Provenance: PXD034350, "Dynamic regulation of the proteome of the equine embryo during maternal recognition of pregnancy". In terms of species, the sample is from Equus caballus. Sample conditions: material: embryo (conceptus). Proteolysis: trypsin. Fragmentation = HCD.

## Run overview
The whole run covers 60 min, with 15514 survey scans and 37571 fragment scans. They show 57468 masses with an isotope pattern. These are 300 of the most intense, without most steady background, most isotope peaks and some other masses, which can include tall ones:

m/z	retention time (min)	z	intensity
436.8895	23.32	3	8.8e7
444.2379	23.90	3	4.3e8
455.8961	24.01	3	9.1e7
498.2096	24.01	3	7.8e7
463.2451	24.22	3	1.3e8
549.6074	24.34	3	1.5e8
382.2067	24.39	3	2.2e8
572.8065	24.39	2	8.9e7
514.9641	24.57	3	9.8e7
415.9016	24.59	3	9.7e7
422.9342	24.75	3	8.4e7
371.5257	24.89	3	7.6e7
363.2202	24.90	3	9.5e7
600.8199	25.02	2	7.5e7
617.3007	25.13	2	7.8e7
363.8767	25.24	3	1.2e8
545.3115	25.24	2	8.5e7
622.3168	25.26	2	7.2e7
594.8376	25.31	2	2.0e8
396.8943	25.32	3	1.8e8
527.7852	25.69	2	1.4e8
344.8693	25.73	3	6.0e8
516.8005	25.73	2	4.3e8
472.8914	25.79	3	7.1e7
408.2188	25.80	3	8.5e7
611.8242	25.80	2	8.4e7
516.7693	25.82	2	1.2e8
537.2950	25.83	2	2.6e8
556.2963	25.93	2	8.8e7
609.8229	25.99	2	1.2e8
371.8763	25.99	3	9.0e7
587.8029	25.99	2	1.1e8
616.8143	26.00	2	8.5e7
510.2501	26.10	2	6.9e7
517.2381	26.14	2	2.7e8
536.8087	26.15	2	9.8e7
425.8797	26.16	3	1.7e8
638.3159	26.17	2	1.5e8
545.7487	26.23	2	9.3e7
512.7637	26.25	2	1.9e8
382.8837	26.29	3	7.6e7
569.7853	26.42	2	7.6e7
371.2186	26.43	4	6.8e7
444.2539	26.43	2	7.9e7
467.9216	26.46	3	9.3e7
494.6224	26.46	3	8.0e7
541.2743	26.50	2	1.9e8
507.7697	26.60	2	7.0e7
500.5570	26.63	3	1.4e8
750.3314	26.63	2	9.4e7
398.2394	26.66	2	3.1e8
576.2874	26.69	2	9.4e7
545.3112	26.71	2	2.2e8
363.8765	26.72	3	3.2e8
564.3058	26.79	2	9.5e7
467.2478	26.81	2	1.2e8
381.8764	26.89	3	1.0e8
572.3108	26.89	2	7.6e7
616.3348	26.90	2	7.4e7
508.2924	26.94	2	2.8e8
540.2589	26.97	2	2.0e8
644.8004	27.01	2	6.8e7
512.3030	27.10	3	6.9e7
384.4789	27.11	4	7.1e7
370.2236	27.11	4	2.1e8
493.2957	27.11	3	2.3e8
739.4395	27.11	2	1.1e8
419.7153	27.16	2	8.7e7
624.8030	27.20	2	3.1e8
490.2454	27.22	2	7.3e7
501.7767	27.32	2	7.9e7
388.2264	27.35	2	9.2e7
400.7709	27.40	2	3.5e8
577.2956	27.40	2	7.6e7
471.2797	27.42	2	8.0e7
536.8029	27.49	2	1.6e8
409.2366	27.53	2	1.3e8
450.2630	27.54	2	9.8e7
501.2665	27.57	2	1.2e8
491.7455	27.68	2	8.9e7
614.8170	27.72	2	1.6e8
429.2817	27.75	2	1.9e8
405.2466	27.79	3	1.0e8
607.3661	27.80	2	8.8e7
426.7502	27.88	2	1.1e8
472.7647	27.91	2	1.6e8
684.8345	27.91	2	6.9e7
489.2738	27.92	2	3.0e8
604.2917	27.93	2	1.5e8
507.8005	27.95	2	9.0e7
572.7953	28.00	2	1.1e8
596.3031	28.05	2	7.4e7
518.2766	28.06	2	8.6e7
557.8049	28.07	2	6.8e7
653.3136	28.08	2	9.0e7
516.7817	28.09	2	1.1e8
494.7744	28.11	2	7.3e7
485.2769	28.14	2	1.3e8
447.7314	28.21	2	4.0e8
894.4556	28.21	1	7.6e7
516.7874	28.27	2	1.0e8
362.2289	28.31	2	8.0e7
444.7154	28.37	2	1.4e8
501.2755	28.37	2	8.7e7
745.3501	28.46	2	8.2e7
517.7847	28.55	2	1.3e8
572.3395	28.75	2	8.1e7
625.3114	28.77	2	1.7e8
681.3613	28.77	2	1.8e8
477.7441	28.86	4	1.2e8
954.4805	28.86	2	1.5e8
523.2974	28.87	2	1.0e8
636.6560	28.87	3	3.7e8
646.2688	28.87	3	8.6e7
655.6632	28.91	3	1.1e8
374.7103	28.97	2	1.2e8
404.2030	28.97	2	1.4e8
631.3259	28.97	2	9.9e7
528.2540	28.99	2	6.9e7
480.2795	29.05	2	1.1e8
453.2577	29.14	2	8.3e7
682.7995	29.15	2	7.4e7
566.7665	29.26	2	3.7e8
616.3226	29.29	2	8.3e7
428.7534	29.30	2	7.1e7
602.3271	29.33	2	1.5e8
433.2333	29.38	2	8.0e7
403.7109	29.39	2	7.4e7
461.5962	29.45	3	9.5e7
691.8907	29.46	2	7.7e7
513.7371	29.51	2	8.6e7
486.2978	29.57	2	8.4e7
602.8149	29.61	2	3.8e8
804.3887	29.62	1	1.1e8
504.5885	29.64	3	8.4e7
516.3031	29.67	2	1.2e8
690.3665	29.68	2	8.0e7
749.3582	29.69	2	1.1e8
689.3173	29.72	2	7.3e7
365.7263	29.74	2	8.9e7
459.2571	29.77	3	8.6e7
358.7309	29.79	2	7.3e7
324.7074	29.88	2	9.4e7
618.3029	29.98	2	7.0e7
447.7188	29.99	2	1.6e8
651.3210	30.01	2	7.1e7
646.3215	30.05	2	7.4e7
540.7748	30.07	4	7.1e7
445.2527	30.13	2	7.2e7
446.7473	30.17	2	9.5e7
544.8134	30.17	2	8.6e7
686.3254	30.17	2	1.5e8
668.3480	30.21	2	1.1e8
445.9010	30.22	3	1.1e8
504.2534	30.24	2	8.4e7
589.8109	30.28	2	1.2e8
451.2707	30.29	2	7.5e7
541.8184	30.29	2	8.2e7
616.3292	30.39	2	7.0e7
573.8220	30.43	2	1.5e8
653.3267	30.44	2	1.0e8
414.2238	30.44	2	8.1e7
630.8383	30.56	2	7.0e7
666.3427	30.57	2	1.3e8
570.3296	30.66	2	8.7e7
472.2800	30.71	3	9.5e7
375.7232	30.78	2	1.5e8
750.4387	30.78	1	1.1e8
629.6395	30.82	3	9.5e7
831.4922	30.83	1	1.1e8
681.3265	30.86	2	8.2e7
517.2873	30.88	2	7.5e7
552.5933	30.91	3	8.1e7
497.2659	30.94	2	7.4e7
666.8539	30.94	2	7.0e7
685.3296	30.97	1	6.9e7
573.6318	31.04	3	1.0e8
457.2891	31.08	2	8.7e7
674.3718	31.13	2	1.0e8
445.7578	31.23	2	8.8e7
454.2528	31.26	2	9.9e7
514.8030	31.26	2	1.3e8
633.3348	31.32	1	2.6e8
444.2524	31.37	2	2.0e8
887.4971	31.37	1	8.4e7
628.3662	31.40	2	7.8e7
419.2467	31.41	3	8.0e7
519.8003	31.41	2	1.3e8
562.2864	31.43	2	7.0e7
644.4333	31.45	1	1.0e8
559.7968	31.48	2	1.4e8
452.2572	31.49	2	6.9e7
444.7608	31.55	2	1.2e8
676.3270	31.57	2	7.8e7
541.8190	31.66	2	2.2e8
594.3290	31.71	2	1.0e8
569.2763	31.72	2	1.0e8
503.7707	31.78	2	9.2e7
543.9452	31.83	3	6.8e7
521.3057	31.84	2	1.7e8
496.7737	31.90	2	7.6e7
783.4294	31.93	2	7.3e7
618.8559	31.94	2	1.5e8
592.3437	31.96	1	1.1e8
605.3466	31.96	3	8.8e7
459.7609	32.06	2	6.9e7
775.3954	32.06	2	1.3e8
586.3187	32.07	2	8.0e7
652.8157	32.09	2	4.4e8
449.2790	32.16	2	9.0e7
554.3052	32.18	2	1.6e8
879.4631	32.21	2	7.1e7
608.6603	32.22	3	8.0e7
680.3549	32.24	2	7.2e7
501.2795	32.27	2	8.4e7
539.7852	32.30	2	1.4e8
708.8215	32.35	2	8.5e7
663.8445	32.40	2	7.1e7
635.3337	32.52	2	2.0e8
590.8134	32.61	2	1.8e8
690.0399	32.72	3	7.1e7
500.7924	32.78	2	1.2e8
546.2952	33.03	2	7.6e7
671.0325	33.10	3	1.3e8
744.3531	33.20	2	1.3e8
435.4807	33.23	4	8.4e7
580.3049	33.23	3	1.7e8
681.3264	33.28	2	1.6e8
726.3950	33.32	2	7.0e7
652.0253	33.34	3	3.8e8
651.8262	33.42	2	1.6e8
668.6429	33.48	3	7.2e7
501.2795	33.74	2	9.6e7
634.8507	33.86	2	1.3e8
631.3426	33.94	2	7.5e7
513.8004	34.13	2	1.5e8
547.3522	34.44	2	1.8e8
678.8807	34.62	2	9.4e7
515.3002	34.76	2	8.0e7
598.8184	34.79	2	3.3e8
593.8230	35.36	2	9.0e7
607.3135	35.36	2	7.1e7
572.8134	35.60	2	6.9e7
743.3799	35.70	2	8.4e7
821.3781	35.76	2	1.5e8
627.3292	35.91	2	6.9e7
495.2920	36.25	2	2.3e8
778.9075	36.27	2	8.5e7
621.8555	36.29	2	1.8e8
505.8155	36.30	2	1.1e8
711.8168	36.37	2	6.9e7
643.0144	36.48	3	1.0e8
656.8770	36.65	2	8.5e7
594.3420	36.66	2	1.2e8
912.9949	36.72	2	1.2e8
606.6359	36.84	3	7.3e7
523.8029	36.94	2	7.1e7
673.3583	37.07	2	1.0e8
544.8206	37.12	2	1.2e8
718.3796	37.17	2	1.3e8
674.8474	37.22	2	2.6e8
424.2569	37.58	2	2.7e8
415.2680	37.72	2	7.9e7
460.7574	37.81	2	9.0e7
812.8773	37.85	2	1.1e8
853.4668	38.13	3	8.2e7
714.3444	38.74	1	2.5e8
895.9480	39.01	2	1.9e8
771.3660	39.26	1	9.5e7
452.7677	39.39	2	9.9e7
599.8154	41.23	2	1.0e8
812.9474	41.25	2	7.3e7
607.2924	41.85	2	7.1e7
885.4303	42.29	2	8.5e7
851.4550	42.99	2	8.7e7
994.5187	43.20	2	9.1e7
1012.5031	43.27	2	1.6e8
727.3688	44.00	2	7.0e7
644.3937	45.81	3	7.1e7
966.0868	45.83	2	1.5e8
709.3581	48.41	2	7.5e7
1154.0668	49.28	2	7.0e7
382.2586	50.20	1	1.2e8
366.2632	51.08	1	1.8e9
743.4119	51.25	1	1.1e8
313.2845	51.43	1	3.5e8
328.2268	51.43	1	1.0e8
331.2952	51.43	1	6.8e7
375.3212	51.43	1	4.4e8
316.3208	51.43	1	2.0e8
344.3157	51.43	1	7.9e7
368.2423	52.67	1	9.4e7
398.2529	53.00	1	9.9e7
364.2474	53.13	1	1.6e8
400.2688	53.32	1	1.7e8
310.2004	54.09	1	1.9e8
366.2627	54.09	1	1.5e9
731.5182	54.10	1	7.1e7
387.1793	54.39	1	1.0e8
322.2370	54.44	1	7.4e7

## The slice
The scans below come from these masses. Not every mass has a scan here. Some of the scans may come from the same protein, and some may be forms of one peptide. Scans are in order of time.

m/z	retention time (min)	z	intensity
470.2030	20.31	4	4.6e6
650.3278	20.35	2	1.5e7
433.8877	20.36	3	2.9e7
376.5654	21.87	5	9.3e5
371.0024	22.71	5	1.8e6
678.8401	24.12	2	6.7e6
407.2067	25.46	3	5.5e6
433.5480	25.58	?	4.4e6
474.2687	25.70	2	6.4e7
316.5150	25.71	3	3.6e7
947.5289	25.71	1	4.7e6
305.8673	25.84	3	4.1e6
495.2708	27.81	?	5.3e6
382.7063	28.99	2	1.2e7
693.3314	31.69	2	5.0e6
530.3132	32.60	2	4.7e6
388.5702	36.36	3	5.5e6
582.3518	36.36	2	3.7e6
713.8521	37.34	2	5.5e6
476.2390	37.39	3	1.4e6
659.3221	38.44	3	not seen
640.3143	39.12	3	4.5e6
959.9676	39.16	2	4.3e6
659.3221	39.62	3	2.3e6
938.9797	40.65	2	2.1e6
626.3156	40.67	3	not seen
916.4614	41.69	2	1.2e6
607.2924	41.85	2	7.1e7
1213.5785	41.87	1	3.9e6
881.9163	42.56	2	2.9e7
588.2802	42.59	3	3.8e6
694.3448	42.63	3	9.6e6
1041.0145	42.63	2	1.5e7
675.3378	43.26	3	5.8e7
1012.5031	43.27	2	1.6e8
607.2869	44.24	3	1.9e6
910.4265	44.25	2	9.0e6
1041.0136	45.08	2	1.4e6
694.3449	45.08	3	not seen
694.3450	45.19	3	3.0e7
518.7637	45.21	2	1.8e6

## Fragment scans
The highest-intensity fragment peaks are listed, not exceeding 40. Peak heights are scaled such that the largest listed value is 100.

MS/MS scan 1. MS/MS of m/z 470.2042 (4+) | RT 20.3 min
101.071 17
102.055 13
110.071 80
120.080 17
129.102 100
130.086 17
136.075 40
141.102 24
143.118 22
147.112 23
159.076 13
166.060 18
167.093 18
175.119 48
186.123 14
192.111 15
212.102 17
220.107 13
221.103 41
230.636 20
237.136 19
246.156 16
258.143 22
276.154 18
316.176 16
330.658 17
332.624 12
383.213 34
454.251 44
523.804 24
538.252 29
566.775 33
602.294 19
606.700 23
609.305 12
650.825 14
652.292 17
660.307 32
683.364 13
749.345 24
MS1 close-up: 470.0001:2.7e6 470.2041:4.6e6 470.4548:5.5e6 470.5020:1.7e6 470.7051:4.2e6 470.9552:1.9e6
Peak assignments: 175.119 y1 | 246.156 y2 | 383.213 y3 | 192.111 y3++ | 454.251 y4 | 237.136 b2 | 110.071 immonium H
ID: VHC[+57.0215]C[+57.0215]PHGTSC[+57.0215]DLAHAR
Confidence in the match: 90%

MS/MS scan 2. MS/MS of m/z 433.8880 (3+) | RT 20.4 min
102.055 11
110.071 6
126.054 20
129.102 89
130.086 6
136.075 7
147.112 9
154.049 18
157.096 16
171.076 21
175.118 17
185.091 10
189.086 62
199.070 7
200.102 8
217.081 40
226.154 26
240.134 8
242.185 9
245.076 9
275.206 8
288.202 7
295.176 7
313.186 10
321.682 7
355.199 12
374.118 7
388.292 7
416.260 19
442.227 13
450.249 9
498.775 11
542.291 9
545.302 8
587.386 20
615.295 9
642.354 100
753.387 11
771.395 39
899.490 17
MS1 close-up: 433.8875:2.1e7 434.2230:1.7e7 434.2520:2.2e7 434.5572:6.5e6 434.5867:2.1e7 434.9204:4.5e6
Peak assignments: 175.118 y1 | 288.202 y2 | 416.260 y3 | 545.302 y4 | 642.354 y5 | 321.682 y5++ | 771.395 y6 | 899.490 y7 | 450.249 y7++ | 498.775 y8++ | 542.291 y9++ | 217.081 b2 | 753.387 y6-H2O | 199.070 b2-H2O | 189.086 a2 | 157.096 int. SP-CO | 185.091 int. SP | 226.154 int. PK | 295.176 int. SPK-H2O | 313.186 int. SPK | 355.199 int. PKE | 442.227 int. ESPK | 102.055 immonium E
ID: SESPKEPEQLR
Confidence in the match: 99%

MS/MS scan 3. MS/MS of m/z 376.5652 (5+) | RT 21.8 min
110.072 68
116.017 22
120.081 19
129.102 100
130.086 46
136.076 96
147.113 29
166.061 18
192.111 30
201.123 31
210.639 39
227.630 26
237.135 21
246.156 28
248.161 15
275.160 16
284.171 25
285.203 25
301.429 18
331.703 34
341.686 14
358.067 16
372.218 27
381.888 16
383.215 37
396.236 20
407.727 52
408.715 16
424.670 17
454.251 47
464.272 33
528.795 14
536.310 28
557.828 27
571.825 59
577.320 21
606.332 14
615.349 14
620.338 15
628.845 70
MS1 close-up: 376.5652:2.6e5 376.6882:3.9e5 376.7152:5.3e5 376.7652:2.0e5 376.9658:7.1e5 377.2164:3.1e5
Peak assignments: 246.156 y2 | 383.215 y3 | 192.111 y3++ | 454.251 y4 | 227.630 y4++ | 284.171 y5++ | 341.686 y6++ | 237.135 b2 | 424.670 b7++ | 110.072 immonium H
ID: VHC[+57.0215]C[+57.0215]PHGTSC[+57.0215]DLAHAR with an M+1 precursor
Confidence in the match: 90%

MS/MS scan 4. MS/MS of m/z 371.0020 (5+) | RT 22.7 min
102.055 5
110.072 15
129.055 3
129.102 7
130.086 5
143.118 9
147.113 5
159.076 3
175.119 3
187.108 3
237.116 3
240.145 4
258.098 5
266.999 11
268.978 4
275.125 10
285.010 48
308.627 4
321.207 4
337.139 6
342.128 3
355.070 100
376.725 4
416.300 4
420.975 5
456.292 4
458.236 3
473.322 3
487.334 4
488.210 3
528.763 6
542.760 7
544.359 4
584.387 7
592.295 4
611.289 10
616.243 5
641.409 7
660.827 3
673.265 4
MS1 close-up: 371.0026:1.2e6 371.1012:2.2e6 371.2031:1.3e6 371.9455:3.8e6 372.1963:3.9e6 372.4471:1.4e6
Peak assignments: 147.113 y1 | 592.295 b11++ | 129.102 y1-H2O | 130.086 y1-NH3 | 143.118 a2 | 102.055 immonium E | 110.072 immonium H
ID: AVSREDSQRPGAHLTVK
Confidence in the match: 60%

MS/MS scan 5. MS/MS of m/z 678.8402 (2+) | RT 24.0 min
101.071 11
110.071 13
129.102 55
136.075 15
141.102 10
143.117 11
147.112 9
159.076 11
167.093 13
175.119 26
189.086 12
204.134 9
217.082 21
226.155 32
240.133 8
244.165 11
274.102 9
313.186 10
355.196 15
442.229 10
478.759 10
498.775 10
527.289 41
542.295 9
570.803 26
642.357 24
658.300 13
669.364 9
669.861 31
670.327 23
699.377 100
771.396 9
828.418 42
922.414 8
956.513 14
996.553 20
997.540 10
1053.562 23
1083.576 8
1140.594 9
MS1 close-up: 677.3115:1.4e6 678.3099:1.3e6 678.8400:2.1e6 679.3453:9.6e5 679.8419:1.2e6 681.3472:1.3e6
Against scan 2, this peptide measures about 57.02 Da heavier. Recurring here: scan 2's b2 and y1. Moved by the same mass, divided by the ion's charge: scan 2's y5 to 699.377, y6 to 828.418, y7 to 956.513, y7++ to 478.759, y8++ to 527.289.
Peak assignments: 175.119 y1 | 699.377 y5 | 828.418 y6 | 956.513 y7 | 478.759 y7++ | 1053.562 y8 | 527.289 y8++ | 1140.594 y9 | 570.803 y9++ | 217.082 b2 | 658.300 b6 | 189.086 a2 | 670.327 prec-NH3++ | 226.155 int. PK | 313.186 int. SPK | 355.196 int. PKE | 442.229 int. ESPK | 101.071 immonium Q
ID: SESPKEPE[+57.0215]QLR
Confidence in the match: 70%

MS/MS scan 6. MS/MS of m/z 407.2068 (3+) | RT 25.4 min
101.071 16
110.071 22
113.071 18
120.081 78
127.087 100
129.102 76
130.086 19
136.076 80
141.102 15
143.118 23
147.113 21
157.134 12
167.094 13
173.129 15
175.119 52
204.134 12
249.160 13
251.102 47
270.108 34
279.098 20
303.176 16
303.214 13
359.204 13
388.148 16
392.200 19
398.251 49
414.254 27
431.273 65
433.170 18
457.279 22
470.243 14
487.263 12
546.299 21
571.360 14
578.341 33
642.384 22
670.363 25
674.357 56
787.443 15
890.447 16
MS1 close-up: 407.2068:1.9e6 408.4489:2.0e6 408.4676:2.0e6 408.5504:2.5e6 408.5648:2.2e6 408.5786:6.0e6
Peak assignments: 147.113 y1 | 303.214 y2 | 431.273 y3 | 546.299 y4 | 674.357 y6 | 787.443 y7 | 270.108 b2 | 433.170 b3 | 129.102 y1-H2O | 130.086 y1-NH3 | 127.087 a1 | 251.102 int. DY-CO | 279.098 int. DY | 101.071 immonium Q | 136.076 immonium Y
ID: [+57.0215]-PDYLGADQRK
Confidence in the match: 45%
Could also be: PD[+57.0215]YLGADQRK (confidence 30%)
These differ only in where the modification sits.

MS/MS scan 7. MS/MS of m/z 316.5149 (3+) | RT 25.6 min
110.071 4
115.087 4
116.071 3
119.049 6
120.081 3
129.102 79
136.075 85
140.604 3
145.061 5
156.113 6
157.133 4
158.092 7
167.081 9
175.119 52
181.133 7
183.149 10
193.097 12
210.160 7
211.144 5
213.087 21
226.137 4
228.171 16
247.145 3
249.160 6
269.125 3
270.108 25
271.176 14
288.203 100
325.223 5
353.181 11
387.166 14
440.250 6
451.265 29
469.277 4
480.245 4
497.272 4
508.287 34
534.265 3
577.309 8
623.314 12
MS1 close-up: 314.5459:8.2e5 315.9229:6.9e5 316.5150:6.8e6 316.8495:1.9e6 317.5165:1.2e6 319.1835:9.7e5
Peak assignments: 175.119 y1 | 288.203 y2 | 451.265 y3 | 226.137 y3++ | 508.287 y4 | 623.314 y5 | 228.171 b2 | 325.223 b3 | 440.250 b4 | 497.272 b5 | 158.092 y1-NH3 | 271.176 y2-NH3 | 210.160 b2-H2O | 211.144 b2-NH3 | 480.245 b5-NH3 | 469.277 a5 | 213.087 int. PN[+0.9840] | 270.108 int. PN[+0.9840]G | 136.075 immonium Y
ID: KVPN[+0.9840]GYLR
Confidence in the match: 99%

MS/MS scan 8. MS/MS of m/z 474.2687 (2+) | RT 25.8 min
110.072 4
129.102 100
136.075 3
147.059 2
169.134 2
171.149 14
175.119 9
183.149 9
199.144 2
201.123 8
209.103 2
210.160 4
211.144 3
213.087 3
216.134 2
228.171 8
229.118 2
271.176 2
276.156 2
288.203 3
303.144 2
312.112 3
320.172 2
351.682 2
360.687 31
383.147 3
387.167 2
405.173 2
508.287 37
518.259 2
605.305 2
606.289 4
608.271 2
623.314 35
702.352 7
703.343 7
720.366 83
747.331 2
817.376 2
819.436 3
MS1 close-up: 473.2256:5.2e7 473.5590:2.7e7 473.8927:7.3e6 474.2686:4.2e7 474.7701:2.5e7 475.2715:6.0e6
The same neutral mass as scan 7, in a different charge state and at about the same time. The peaks in common include that scan's b2, y1, y2, y4 and y5.
Peak assignments: 175.119 y1 | 288.203 y2 | 508.287 y4 | 623.314 y5 | 720.366 y6 | 360.687 y6++ | 819.436 y7 | 228.171 b2 | 271.176 y2-NH3 | 606.289 y5-NH3 | 703.343 y6-NH3 | 210.160 b2-H2O | 211.144 b2-NH3 | 213.087 int. PN[+0.9840] | 136.075 immonium Y
ID: KVPN[+0.9840]GYLR
Confidence in the match: 99%

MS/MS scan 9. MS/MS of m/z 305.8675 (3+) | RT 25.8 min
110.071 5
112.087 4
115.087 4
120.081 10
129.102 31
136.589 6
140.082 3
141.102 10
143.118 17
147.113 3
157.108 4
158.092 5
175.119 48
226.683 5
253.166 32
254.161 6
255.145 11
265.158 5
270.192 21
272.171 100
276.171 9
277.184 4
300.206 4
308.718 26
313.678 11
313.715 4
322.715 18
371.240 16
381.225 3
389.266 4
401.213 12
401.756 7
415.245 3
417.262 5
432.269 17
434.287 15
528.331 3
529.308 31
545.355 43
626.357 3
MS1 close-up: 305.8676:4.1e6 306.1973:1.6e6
Peak assignments: 175.119 y1 | 272.171 y2 | 136.589 y2++ | 371.240 y3 | 401.756 y6++ | 270.192 b2 | 417.262 b3 | 545.355 b4 | 322.715 b5++ | 157.108 y1-H2O | 158.092 y1-NH3 | 254.161 y2-H2O | 255.145 y2-NH3 | 253.166 b2-NH3 | 528.331 b4-NH3 | 389.266 a3 | 276.171 int. FK | 432.269 int. RFK | 112.087 immonium R-NH3 | 120.081 immonium F
ID: LRFKVPR
Confidence in the match: 99%

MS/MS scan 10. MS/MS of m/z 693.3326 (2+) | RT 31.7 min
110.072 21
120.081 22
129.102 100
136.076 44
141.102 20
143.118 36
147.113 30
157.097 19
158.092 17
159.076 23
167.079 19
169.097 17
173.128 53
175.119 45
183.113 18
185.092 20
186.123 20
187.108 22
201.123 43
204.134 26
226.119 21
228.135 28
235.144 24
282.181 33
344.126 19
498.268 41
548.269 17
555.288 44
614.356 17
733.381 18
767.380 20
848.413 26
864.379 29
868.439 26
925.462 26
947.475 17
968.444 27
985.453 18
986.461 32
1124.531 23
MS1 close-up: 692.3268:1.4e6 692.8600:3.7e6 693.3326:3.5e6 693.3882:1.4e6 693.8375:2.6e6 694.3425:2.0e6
Peak assignments: 147.113 y1 | 204.134 y2 | 548.269 y5 | 925.462 y8 | 129.102 y1-H2O | 186.123 y2-H2O | 187.108 y2-NH3 | 344.126 b3-H2O | 136.076 immonium Y
ID: EMTVTYIE[+57.0215]ASGK
Confidence in the match: 35%

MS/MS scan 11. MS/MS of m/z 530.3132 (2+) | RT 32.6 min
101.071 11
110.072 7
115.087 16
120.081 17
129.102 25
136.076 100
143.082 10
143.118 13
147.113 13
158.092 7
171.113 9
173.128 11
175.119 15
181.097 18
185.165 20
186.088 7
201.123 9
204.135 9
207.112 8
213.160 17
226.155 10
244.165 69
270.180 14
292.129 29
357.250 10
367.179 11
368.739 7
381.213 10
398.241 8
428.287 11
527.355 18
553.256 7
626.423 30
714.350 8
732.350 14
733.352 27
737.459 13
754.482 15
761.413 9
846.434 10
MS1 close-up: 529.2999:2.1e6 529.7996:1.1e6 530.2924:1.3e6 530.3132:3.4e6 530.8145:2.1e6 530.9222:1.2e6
Peak assignments: 147.113 y1 | 244.165 y2 | 357.250 y3 | 428.287 y4 | 527.355 y5 | 626.423 y6 | 754.482 y7 | 143.082 b2 | 129.102 y1-H2O | 226.155 y2-H2O | 737.459 y7-NH3 | 115.087 a2 | 143.118 int. VA-CO | 171.113 int. VA | 270.180 int. VVA | 292.129 int. YQ | 398.241 int. QVVA | 101.071 immonium Q | 136.076 immonium Y
ID: AAYQVVALPK
Confidence in the match: 99%

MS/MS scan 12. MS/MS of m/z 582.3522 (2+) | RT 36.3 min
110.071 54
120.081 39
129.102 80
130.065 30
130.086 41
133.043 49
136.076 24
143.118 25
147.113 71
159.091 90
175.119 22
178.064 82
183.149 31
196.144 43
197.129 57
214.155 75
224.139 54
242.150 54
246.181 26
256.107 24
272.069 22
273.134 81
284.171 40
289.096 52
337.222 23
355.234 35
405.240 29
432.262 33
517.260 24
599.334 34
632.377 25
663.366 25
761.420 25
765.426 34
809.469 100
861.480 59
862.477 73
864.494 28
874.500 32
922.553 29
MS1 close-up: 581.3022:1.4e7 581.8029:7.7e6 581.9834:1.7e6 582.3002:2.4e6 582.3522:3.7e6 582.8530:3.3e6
Peak assignments: 147.113 y1 | 284.171 y2 | 599.334 y5 | 809.469 y7 | 405.240 y7++ | 922.553 y8 | 242.150 b2 | 355.234 b3 | 129.102 y1-H2O | 130.086 y1-NH3 | 224.139 b2-H2O | 337.222 b3-H2O | 214.155 a2 | 663.366 int. PLLAMH | 110.071 immonium H
ID: QLLPLLAMHK
Confidence in the match: 99%

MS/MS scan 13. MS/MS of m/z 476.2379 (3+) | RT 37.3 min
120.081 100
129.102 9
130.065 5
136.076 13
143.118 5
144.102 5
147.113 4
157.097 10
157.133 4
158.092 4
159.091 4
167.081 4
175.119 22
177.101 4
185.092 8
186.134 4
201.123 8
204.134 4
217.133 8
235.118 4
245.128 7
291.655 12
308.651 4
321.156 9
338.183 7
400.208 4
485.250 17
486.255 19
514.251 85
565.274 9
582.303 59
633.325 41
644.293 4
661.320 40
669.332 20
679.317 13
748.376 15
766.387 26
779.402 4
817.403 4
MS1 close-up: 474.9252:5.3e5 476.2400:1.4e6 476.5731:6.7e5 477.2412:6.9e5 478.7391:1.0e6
Peak assignments: 175.119 y1 | 338.183 y2 | 485.250 y3 | 582.303 y4 | 291.655 y4++ | 669.332 y5 | 766.387 y6 | 400.208 b2 | 514.251 b3 | 661.320 b4 | 158.092 y1-NH3 | 321.156 y2-NH3 | 565.274 y4-NH3 | 748.376 y6-H2O | 644.293 b4-NH3 | 186.134 a1 | 486.255 a3 | 633.325 a4 | 157.097 int. PS-CO | 167.081 int. PS-H2O | 185.092 int. PS | 217.133 int. FP-CO | 245.128 int. FP | 120.081 immonium F | 136.076 immonium Y | 159.091 immonium W
ID: [+57.0215]-RWNFPSPFYR
Confidence in the match: 70%

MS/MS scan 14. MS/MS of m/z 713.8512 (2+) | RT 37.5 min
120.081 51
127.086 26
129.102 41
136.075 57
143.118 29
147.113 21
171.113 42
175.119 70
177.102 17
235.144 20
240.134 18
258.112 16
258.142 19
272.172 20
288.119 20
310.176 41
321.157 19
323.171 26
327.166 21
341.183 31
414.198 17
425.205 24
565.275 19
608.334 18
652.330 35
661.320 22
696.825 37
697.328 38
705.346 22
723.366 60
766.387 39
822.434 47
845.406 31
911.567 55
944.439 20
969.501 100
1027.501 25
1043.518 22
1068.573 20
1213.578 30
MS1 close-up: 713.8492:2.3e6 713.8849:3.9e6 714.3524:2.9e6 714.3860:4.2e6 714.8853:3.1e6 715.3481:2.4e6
Peak assignments: 175.119 y1 | 766.387 y6 | 1027.501 y8 | 1213.578 y9 | 661.320 b4 | 845.406 b6 | 321.157 y2-NH3 | 565.275 y4-NH3 | 414.198 b6-H2O++ | 705.346 prec-NH3++ | 120.081 immonium F | 136.075 immonium Y
ID: [+57.0215]-RWNFPSPFYR
Confidence in the match: 85%

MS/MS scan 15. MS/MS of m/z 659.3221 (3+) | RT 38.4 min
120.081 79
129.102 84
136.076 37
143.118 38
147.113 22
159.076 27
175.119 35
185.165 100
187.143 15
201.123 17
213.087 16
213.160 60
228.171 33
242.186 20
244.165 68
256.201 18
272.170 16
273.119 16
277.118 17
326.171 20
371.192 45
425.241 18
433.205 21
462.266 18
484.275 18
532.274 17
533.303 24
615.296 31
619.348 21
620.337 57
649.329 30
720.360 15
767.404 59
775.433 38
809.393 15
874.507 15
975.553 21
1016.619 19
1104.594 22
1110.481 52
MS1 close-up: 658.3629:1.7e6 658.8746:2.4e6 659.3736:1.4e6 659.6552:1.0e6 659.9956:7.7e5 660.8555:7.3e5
Peak assignments: 175.119 y1 | 462.266 y4 | 533.303 y5 | 620.337 y6 | 767.404 y7 | 809.393 b6 | 1110.481 b8 | 120.081 immonium F
ID: RFQETFED[+57.0215]VFSASSLR
Confidence in the match: 20%
Could also be: RFQETFE[+57.0215]DVFSASSLR (confidence 20%)
These differ only in where the modification sits.

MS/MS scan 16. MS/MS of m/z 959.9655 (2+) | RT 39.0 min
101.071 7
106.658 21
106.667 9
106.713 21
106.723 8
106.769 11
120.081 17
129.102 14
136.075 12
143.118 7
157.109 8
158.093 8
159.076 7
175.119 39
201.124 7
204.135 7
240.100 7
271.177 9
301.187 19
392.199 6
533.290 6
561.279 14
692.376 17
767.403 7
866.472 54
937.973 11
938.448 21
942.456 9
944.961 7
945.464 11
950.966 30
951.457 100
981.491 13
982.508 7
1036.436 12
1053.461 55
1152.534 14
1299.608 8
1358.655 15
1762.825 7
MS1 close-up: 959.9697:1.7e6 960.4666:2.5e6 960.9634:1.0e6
Peak assignments: 175.119 y1 | 767.403 y7 | 866.472 y8 | 981.491 y9 | 1358.655 y12 | 1762.825 y15 | 561.279 b4 | 1053.461 b8 | 1152.534 b9 | 1299.608 b10 | 157.109 y1-H2O | 158.093 y1-NH3 | 271.177 y2-NH3 | 1036.436 b8-NH3 | 950.966 prec-H2O++ | 951.457 prec-NH3++ | 159.076 int. SA | 201.124 int. SL | 101.071 immonium Q | 120.081 immonium F
ID: RFQETFEDVFSASSLR
Confidence in the match: 90%

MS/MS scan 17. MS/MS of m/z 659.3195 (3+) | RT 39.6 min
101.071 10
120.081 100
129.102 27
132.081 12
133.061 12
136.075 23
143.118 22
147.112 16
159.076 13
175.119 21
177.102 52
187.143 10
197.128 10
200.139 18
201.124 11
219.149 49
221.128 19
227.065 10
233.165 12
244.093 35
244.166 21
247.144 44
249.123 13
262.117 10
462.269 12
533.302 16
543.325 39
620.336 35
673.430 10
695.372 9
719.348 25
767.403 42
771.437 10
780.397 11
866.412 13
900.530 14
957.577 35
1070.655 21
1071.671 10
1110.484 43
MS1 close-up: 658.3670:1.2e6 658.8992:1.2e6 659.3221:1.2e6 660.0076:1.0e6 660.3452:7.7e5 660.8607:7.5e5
Peak assignments: 175.119 y1 | 462.269 y4 | 533.302 y5 | 620.336 y6 | 767.403 y7 | 719.348 b5 | 866.412 b6 | 1110.484 b8 | 101.071 immonium Q | 120.081 immonium F
ID: RFQE[+57.0215]TFEDVFSASSLR
Confidence in the match: 40%
Could also be: [+57.0215]-RFQETFEDVFSASSLR (confidence 25%)
These differ only in where the modification sits.

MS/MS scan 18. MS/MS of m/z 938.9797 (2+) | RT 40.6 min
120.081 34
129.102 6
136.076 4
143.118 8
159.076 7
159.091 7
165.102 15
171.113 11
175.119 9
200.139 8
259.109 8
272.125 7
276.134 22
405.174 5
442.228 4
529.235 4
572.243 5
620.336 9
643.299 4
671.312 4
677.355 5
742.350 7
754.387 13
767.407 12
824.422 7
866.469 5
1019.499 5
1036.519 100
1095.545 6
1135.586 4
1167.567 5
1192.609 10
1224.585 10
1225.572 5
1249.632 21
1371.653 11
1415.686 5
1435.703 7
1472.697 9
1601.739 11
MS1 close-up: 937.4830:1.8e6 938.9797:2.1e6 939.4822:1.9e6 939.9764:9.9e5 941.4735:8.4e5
Peak assignments: 175.119 y1 | 754.387 y6 | 1036.519 y9 | 1135.586 y10 | 1192.609 y11 | 1249.632 y12 | 1435.703 y13 | 171.113 b2 | 442.228 b5 | 742.350 b8 | 1019.499 y9-NH3 | 143.118 a2 | 272.125 int. VGD | 120.081 immonium F | 136.076 immonium Y | 159.091 immonium W
ID: VAVGDWGGVPNAPFYTAR
Confidence in the match: 90%

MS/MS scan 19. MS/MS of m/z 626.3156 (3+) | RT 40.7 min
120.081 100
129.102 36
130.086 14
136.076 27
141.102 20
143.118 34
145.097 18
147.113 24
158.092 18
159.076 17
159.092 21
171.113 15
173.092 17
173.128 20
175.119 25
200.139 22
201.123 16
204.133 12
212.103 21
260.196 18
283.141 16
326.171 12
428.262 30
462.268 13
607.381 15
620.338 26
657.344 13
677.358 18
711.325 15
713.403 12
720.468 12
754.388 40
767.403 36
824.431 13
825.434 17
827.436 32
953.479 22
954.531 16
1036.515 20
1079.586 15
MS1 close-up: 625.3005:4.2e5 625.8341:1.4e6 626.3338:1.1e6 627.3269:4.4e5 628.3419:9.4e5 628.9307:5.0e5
Same neutral mass as scan 18, in a different charge state and at about the same time. Shared peaks include scan 18's b2, y1, y6 and y9.
Peak assignments: 175.119 y1 | 657.344 y5 | 754.388 y6 | 825.434 y7 | 1036.515 y9 | 171.113 b2 | 158.092 y1-NH3 | 143.118 a2 | 283.141 int. PNA | 120.081 immonium F | 136.076 immonium Y | 159.092 immonium W
ID: VAVGDWGGVPNAPFYTAR
Confidence in the match: 90%

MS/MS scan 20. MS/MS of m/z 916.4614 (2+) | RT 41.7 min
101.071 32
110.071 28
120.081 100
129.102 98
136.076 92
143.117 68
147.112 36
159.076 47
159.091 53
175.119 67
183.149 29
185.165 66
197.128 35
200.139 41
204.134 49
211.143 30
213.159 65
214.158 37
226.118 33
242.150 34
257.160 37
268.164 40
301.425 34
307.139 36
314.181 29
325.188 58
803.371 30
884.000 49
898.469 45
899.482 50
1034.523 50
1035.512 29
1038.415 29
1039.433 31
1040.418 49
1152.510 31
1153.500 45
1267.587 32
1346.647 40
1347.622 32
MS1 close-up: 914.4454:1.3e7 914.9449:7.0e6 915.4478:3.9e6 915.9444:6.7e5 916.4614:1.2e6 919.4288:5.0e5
Peak assignments: no assignments
ID: unidentified

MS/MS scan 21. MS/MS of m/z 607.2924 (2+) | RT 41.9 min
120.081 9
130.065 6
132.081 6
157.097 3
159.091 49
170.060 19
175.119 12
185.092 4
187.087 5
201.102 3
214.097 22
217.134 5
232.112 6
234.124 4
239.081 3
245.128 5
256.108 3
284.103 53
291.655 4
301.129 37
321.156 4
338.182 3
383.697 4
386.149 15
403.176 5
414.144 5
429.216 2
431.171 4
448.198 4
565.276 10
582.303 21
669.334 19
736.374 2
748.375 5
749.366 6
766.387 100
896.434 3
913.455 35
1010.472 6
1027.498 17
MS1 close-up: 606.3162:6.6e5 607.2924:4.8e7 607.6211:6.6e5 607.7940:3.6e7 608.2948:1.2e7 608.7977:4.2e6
Relative to scan 14, this peptide measures about 213.12 Da lighter. Recurring here: scan 14's y1, y6 and y8. Shifted by that mass: scan 14's b4 to 448.198 (b3 here).
Peak assignments: 175.119 y1 | 338.182 y2 | 582.303 y4 | 291.655 y4++ | 669.334 y5 | 766.387 y6 | 383.697 y6++ | 913.455 y7 | 1027.498 y8 | 301.129 b2 | 448.198 b3 | 321.156 y2-NH3 | 565.276 y4-NH3 | 748.375 y6-H2O | 749.366 y6-NH3 | 896.434 y7-NH3 | 1010.472 y8-NH3 | 284.103 b2-NH3 | 431.171 b3-NH3 | 157.097 int. PS-CO | 185.092 int. PS | 217.134 int. FP-CO | 245.128 int. FP | 429.216 int. FPSP | 120.081 immonium F | 159.091 immonium W
ID: WNFPSPFYR
Confidence in the match: 99%

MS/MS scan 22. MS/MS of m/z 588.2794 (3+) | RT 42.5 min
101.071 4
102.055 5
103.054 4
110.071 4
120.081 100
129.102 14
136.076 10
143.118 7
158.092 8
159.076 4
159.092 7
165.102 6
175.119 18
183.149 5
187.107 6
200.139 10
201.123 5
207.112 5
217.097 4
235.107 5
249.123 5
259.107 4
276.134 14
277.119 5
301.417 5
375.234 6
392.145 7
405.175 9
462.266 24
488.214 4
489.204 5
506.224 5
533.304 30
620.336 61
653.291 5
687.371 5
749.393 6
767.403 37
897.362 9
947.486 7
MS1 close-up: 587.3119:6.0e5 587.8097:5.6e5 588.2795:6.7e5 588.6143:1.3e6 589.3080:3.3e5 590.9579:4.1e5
Compared with scan 16, this peptide measures about 156.10 Da lighter. Recurring here: that scan's y1 and y7. Moved by the same mass: scan 16's b4 to 405.175 (b3 here), b8 to 897.362 (b7 here).
Peak assignments: 175.119 y1 | 375.234 y3 | 462.266 y4 | 533.304 y5 | 620.336 y6 | 767.403 y7 | 276.134 b2 | 405.175 b3 | 506.224 b4 | 653.291 b5 | 897.362 b7 | 158.092 y1-NH3 | 749.393 y7-H2O | 259.107 b2-NH3 | 488.214 b4-H2O | 159.076 int. SA | 201.123 int. SL | 207.112 int. FS-CO | 217.097 int. FS-H2O | 235.107 int. FS | 249.123 int. TF | 277.119 int. FE | 392.145 int. FED | 101.071 immonium Q | 102.055 immonium E | 120.081 immonium F
ID: FQETFEDVFSASSLR
Confidence in the match: 99%

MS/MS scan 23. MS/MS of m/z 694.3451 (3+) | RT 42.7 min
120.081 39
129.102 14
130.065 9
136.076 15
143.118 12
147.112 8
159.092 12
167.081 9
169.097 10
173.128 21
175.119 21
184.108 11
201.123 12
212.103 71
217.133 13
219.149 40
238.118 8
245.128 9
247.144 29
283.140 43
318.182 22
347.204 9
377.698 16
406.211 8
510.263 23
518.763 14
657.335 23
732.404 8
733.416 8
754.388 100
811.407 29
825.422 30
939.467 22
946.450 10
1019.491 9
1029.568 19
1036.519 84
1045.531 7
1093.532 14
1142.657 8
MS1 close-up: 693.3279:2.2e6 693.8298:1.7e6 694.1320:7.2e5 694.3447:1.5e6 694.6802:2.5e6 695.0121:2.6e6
Relative to scan 18, the neutral mass is about 204.07 Da heavier. Shared peaks include that scan's y1, y6 and y9.
Peak assignments: 175.119 y1 | 347.204 y3 | 510.263 y4 | 657.335 y5 | 754.388 y6 | 377.698 y6++ | 825.422 y7 | 939.467 y8 | 1036.519 y9 | 518.763 y9++ | 247.144 b2 | 318.182 b3 | 946.450 b9 | 1019.491 y9-NH3 | 219.149 a2 | 169.097 int. AP | 184.108 int. PN-CO | 212.103 int. PN | 217.133 int. PF-CO | 245.128 int. PF | 283.140 int. PNA | 120.081 immonium F | 136.076 immonium Y | 159.092 immonium W
ID: FVAVGD[+57.0215]WGGVPNAPFYTAR
Confidence in the match: 65%

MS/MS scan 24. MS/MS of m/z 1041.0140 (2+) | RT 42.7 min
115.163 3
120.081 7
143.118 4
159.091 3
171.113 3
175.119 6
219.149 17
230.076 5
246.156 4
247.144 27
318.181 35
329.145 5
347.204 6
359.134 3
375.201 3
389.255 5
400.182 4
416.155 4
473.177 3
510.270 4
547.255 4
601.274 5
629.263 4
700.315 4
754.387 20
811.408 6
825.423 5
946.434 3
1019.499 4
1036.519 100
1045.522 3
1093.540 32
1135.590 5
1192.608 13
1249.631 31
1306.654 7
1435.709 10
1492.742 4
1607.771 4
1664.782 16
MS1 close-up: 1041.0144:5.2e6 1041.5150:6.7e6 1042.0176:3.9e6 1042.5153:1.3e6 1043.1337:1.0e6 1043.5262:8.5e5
Relative to scan 18, the neutral mass is about 204.07 Da heavier. Shared peaks include that scan's y1, y6, y9, y10, y11, y12 and y13. Shifted by that mass: that scan's b8 to 946.434 (b9 here).
Peak assignments: 175.119 y1 | 246.156 y2 | 347.204 y3 | 510.270 y4 | 754.387 y6 | 825.423 y7 | 1036.519 y9 | 1135.590 y10 | 1192.608 y11 | 1249.631 y12 | 1435.709 y13 | 1607.771 y14 | 1664.782 y15 | 247.144 b2 | 318.181 b3 | 946.434 b9 | 1019.499 y9-NH3 | 219.149 a2 | 143.118 int. VA-CO | 171.113 int. VA | 230.076 int. GD[+57.0215] | 329.145 int. VGD[+57.0215] | 359.134 int. D[+57.0215]W | 400.182 int. AVGD[+57.0215] | 416.155 int. GD[+57.0215]W | 473.177 int. GD[+57.0215]WG | 120.081 immonium F | 159.091 immonium W
ID: FVAVGD[+57.0215]WGGVPNAPFYTAR
Confidence in the match: 75%

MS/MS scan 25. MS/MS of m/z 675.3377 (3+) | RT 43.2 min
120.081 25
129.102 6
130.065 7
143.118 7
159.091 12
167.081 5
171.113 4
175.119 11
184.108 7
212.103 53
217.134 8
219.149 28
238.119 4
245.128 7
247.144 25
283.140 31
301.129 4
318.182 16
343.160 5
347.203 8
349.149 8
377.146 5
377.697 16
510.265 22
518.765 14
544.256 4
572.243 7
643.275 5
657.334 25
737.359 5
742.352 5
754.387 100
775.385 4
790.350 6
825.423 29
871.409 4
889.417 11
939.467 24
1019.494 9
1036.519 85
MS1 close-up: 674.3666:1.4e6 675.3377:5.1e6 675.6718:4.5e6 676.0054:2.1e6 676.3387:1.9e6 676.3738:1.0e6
Against scan 18, the neutral mass is about 147.05 Da heavier. Shared peaks include scan 18's y1, y6 and y9.
Peak assignments: 175.119 y1 | 347.203 y3 | 510.265 y4 | 657.334 y5 | 754.387 y6 | 377.697 y6++ | 825.423 y7 | 939.467 y8 | 1036.519 y9 | 518.765 y9++ | 247.144 b2 | 318.182 b3 | 889.417 b9 | 737.359 y6-NH3 | 1019.494 y9-NH3 | 871.409 b9-H2O | 219.149 a2 | 143.118 int. VA-CO | 171.113 int. VA | 184.108 int. PN-CO | 212.103 int. PN | 217.134 int. PF-CO | 245.128 int. PF | 283.140 int. PNA | 301.129 int. WGG | 343.160 int. AVGD | 120.081 immonium F | 159.091 immonium W
ID: FVAVGDWGGVPNAPFYTAR
Confidence in the match: 99%

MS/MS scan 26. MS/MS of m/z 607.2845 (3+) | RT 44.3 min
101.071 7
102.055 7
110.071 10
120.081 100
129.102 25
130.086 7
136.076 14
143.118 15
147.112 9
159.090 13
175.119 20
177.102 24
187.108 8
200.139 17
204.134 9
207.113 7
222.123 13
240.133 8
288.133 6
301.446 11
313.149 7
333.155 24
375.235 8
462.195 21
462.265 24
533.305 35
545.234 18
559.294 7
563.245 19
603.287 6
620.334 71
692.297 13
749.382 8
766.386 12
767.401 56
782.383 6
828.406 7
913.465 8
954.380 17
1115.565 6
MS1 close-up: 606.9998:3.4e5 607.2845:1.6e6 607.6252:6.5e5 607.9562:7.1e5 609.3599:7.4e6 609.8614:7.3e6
Compared with scan 22, this peptide measures about 57.02 Da heavier. Recurring here: scan 22's y1, y3, y4, y5, y6 and y7. Moved by the same mass: scan 22's b2 to 333.155, b3 to 462.195, b4 to 563.245, b7 to 954.380.
Peak assignments: 175.119 y1 | 375.235 y3 | 462.265 y4 | 533.305 y5 | 620.334 y6 | 767.401 y7 | 333.155 b2 | 462.195 b3 | 563.245 b4 | 954.380 b7 | 545.234 b4-H2O | 692.297 b5-H2O | 177.102 a1 | 101.071 immonium Q | 102.055 immonium E | 120.081 immonium F
ID: [+57.0215]-FQETFEDVFSASSLR
Confidence in the match: 75%

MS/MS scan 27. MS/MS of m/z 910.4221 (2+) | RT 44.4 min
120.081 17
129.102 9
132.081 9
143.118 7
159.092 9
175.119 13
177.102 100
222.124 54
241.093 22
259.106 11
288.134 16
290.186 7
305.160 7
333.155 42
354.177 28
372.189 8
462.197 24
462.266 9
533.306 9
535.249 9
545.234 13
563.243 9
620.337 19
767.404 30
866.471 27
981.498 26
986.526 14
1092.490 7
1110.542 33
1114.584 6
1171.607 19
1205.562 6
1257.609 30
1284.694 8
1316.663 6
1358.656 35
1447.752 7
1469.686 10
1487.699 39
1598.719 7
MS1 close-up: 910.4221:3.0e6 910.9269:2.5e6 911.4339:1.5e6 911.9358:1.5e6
Relative to scan 22, this peptide measures about 57.01 Da heavier. Shared peaks include that scan's y1, y4, y5, y6 and y7. Shifted by that mass: that scan's b2 to 333.155, b3 to 462.197, b4 to 563.243.
Peak assignments: 175.119 y1 | 462.266 y4 | 533.306 y5 | 620.337 y6 | 767.404 y7 | 866.471 y8 | 981.498 y9 | 1110.542 y10 | 1257.609 y11 | 1358.656 y12 | 1487.699 y13 | 333.155 b2 | 462.197 b3 | 563.243 b4 | 1469.686 y13-H2O | 1598.719 y14-NH3 | 545.234 b4-H2O | 177.102 a1 | 305.160 a2 | 535.249 a4 | 120.081 immonium F
ID: [+57.0215]-FQETFEDVFSASSLR
Confidence in the match: 70%

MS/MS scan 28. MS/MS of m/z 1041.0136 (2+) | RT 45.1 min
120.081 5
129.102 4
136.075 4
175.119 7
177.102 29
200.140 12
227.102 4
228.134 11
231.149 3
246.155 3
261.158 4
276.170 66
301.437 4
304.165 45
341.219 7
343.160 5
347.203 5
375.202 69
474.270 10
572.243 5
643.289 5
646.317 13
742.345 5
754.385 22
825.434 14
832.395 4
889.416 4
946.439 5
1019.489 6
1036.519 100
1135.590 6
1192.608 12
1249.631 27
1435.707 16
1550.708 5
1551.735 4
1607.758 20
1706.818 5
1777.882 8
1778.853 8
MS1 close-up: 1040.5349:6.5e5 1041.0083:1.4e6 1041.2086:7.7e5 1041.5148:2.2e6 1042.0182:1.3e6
Compared with scan 25, the neutral mass is about 57.02 Da heavier. Shared peaks include scan 25's y1, y3, y6, y7 and y9. Shifted by that mass: that scan's b2 to 304.165, b3 to 375.202, b9 to 946.439.
Peak assignments: 175.119 y1 | 246.155 y2 | 347.203 y3 | 754.385 y6 | 825.434 y7 | 1036.519 y9 | 1135.590 y10 | 1192.608 y11 | 1249.631 y12 | 1435.707 y13 | 1607.758 y15 | 1706.818 y16 | 1777.882 y17 | 304.165 b2 | 375.202 b3 | 474.270 b4 | 646.317 b6 | 832.395 b7 | 889.416 b8 | 946.439 b9 | 1019.489 y9-NH3 | 177.102 a1 | 276.170 a2 | 228.134 int. AVG | 343.160 int. AVGD | 120.081 immonium F | 136.075 immonium Y
ID: [+57.0215]-FVAVGDWGGVPNAPFYTAR
Confidence in the match: 75%

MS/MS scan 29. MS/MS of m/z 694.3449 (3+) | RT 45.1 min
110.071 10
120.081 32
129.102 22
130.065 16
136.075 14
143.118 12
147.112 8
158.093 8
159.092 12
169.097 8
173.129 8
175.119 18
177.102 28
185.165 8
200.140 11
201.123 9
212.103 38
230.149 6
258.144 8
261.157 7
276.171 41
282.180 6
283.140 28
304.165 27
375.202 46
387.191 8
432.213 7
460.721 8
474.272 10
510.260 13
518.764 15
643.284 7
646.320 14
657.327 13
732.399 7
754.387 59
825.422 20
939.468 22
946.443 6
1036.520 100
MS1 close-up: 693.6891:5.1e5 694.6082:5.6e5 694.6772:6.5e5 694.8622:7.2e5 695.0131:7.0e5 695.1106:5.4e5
Relative to scan 25, the neutral mass is about 57.02 Da heavier. Shared peaks include scan 25's y1, y6, y7, y8, y9 and y9++. Shifted by that mass: scan 25's b2 to 304.165, b3 to 375.202, b9 to 946.443.
Peak assignments: 175.119 y1 | 754.387 y6 | 825.422 y7 | 939.468 y8 | 1036.520 y9 | 518.764 y9++ | 304.165 b2 | 375.202 b3 | 474.272 b4 | 646.320 b6 | 946.443 b9 | 158.093 y1-NH3 | 177.102 a1 | 276.171 a2 | 169.097 int. AP | 212.103 int. PN | 283.140 int. PNA | 120.081 immonium F | 136.075 immonium Y | 159.092 immonium W
ID: [+57.0215]-FVAVGDWGGVPNAPFYTAR
Confidence in the match: 70%

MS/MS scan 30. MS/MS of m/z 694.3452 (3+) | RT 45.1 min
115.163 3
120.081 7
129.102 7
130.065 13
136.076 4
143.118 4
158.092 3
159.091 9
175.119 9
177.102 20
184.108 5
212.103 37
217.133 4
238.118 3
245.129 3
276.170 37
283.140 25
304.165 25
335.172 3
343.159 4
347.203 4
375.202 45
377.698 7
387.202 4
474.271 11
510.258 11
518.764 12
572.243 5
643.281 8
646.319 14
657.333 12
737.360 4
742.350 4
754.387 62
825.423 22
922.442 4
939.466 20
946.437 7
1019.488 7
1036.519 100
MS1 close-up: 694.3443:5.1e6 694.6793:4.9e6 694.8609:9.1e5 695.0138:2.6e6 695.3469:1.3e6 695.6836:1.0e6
Compared with scan 25, the neutral mass is about 57.02 Da heavier. Shared peaks include that scan's y3, y5, y6, y6++, y7, y8, y9 and y9++. Moved by the same mass: that scan's b2 to 304.165, b3 to 375.202, b9 to 946.437.
Peak assignments: 175.119 y1 | 347.203 y3 | 657.333 y5 | 754.387 y6 | 377.698 y6++ | 825.423 y7 | 939.466 y8 | 1036.519 y9 | 518.764 y9++ | 304.165 b2 | 375.202 b3 | 474.271 b4 | 646.319 b6 | 946.437 b9 | 158.092 y1-NH3 | 737.360 y6-NH3 | 922.442 y8-NH3 | 1019.488 y9-NH3 | 177.102 a1 | 276.170 a2 | 184.108 int. PN-CO | 212.103 int. PN | 217.133 int. PF-CO | 245.129 int. PF | 283.140 int. PNA | 343.159 int. AVGD | 120.081 immonium F | 136.076 immonium Y | 159.091 immonium W
ID: [+57.0215]-FVAVGDWGGVPNAPFYTAR
Confidence in the match: 75%

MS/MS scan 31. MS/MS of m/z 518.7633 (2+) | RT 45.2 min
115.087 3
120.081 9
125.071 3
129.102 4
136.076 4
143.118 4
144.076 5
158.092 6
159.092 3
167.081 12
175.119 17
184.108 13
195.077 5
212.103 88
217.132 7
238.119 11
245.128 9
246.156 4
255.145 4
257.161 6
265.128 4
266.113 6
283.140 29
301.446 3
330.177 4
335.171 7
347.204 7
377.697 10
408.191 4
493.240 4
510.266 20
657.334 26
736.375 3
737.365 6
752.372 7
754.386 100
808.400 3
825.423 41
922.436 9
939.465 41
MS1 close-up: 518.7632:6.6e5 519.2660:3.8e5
Relative to scan 19, this peptide measures about 840.41 Da lighter. The peaks in common include that scan's y1, y5, y6 and y7.
Peak assignments: 175.119 y1 | 246.156 y2 | 347.204 y3 | 510.266 y4 | 657.334 y5 | 754.386 y6 | 377.697 y6++ | 825.423 y7 | 939.465 y8 | 212.103 b2 | 283.140 b3 | 158.092 y1-NH3 | 330.177 y3-NH3 | 493.240 y4-NH3 | 736.375 y6-H2O | 737.365 y6-NH3 | 808.400 y7-NH3 | 922.436 y8-NH3 | 195.077 b2-NH3 | 265.128 b3-H2O | 266.113 b3-NH3 | 184.108 a2 | 255.145 a3 | 217.132 int. PF-CO | 245.128 int. PF | 408.191 int. PFY | 120.081 immonium F | 136.076 immonium Y
ID: PNAPFYTAR
Confidence in the match: 99%

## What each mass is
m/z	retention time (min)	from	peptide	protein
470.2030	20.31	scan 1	VHC[+57.0215]C[+57.0215]PHGTSC[+57.0215]DLAHAR	GRN
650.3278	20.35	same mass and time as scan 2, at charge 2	SESPKEPEQLR	HNRNPA1
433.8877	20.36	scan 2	SESPKEPEQLR	HNRNPA1
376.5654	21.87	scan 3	VHC[+57.0215]C[+57.0215]PHGTSC[+57.0215]DLAHAR with an M+1 precursor	GRN
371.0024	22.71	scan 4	AVSREDSQRPGAHLTVK (uncertain)	HNRNPA1, if the peptide is right
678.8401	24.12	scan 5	SESPKEPE[+57.0215]QLR (uncertain)	HNRNPA1, if the peptide is right
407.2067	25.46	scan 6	[+57.0215]-PDYLGADQRK (only a guess)	PSMC2, if the peptide is right
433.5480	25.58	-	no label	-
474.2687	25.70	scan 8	KVPN[+0.9840]GYLR	ACP5
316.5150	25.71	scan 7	KVPN[+0.9840]GYLR	ACP5
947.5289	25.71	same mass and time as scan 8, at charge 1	KVPN[+0.9840]GYLR	ACP5
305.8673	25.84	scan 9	LRFKVPR	ACP5
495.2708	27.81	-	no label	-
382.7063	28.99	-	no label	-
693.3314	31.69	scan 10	EMTVTYIE[+57.0215]ASGK (only a guess)	ACP5, if the peptide is right
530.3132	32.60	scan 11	AAYQVVALPK	2-iminobutanoate/2-iminopropanoate deaminase (F7A6J6)
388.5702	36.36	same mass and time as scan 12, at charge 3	QLLPLLAMHK	ACP5
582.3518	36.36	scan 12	QLLPLLAMHK	ACP5
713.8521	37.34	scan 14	[+57.0215]-RWNFPSPFYR	ACP5
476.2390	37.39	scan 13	[+57.0215]-RWNFPSPFYR (uncertain)	ACP5, if the peptide is right
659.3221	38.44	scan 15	RFQETFED[+57.0215]VFSASSLR (only a guess)	ACP5, if the peptide is right
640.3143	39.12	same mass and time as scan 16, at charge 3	RFQETFEDVFSASSLR	ACP5
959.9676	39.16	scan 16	RFQETFEDVFSASSLR	ACP5
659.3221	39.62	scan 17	RFQE[+57.0215]TFEDVFSASSLR (only a guess)	ACP5, if the peptide is right
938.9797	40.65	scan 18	VAVGDWGGVPNAPFYTAR	ACP5
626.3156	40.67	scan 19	VAVGDWGGVPNAPFYTAR	ACP5
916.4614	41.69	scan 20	no label	-
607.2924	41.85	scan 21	WNFPSPFYR	ACP5
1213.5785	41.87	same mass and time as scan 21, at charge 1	WNFPSPFYR	ACP5
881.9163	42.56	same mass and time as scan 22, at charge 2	FQETFEDVFSASSLR	ACP5
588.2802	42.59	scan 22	FQETFEDVFSASSLR	ACP5
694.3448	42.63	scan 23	FVAVGD[+57.0215]WGGVPNAPFYTAR (uncertain)	ACP5, if the peptide is right
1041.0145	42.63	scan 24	FVAVGD[+57.0215]WGGVPNAPFYTAR (uncertain)	ACP5, if the peptide is right
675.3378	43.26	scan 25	FVAVGDWGGVPNAPFYTAR	ACP5
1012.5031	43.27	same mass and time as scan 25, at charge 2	FVAVGDWGGVPNAPFYTAR	ACP5
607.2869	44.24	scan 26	[+57.0215]-FQETFEDVFSASSLR (uncertain)	ACP5, if the peptide is right
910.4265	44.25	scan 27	[+57.0215]-FQETFEDVFSASSLR (uncertain)	ACP5, if the peptide is right
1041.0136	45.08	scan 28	[+57.0215]-FVAVGDWGGVPNAPFYTAR (uncertain)	ACP5, if the peptide is right
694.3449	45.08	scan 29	[+57.0215]-FVAVGDWGGVPNAPFYTAR (uncertain)	ACP5, if the peptide is right
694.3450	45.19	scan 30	[+57.0215]-FVAVGDWGGVPNAPFYTAR (uncertain)	ACP5, if the peptide is right
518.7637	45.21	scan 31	PNAPFYTAR	ACP5

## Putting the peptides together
- Scans 7, 8, 9, 12, 14, 16, 18, 19, 21, 22, 25 and 31: 10 peptides of Tartrate-resistant acid phosphatase type 5 (ACP5, F6WFF6). These scans cover residues 28-46, 85-100, 129-145, 223-232 and 273-280 of its 335 residues. Scans 10, 13, 15, 17, 23, 24, 26, 27, 28, 29 and 30 may belong here too.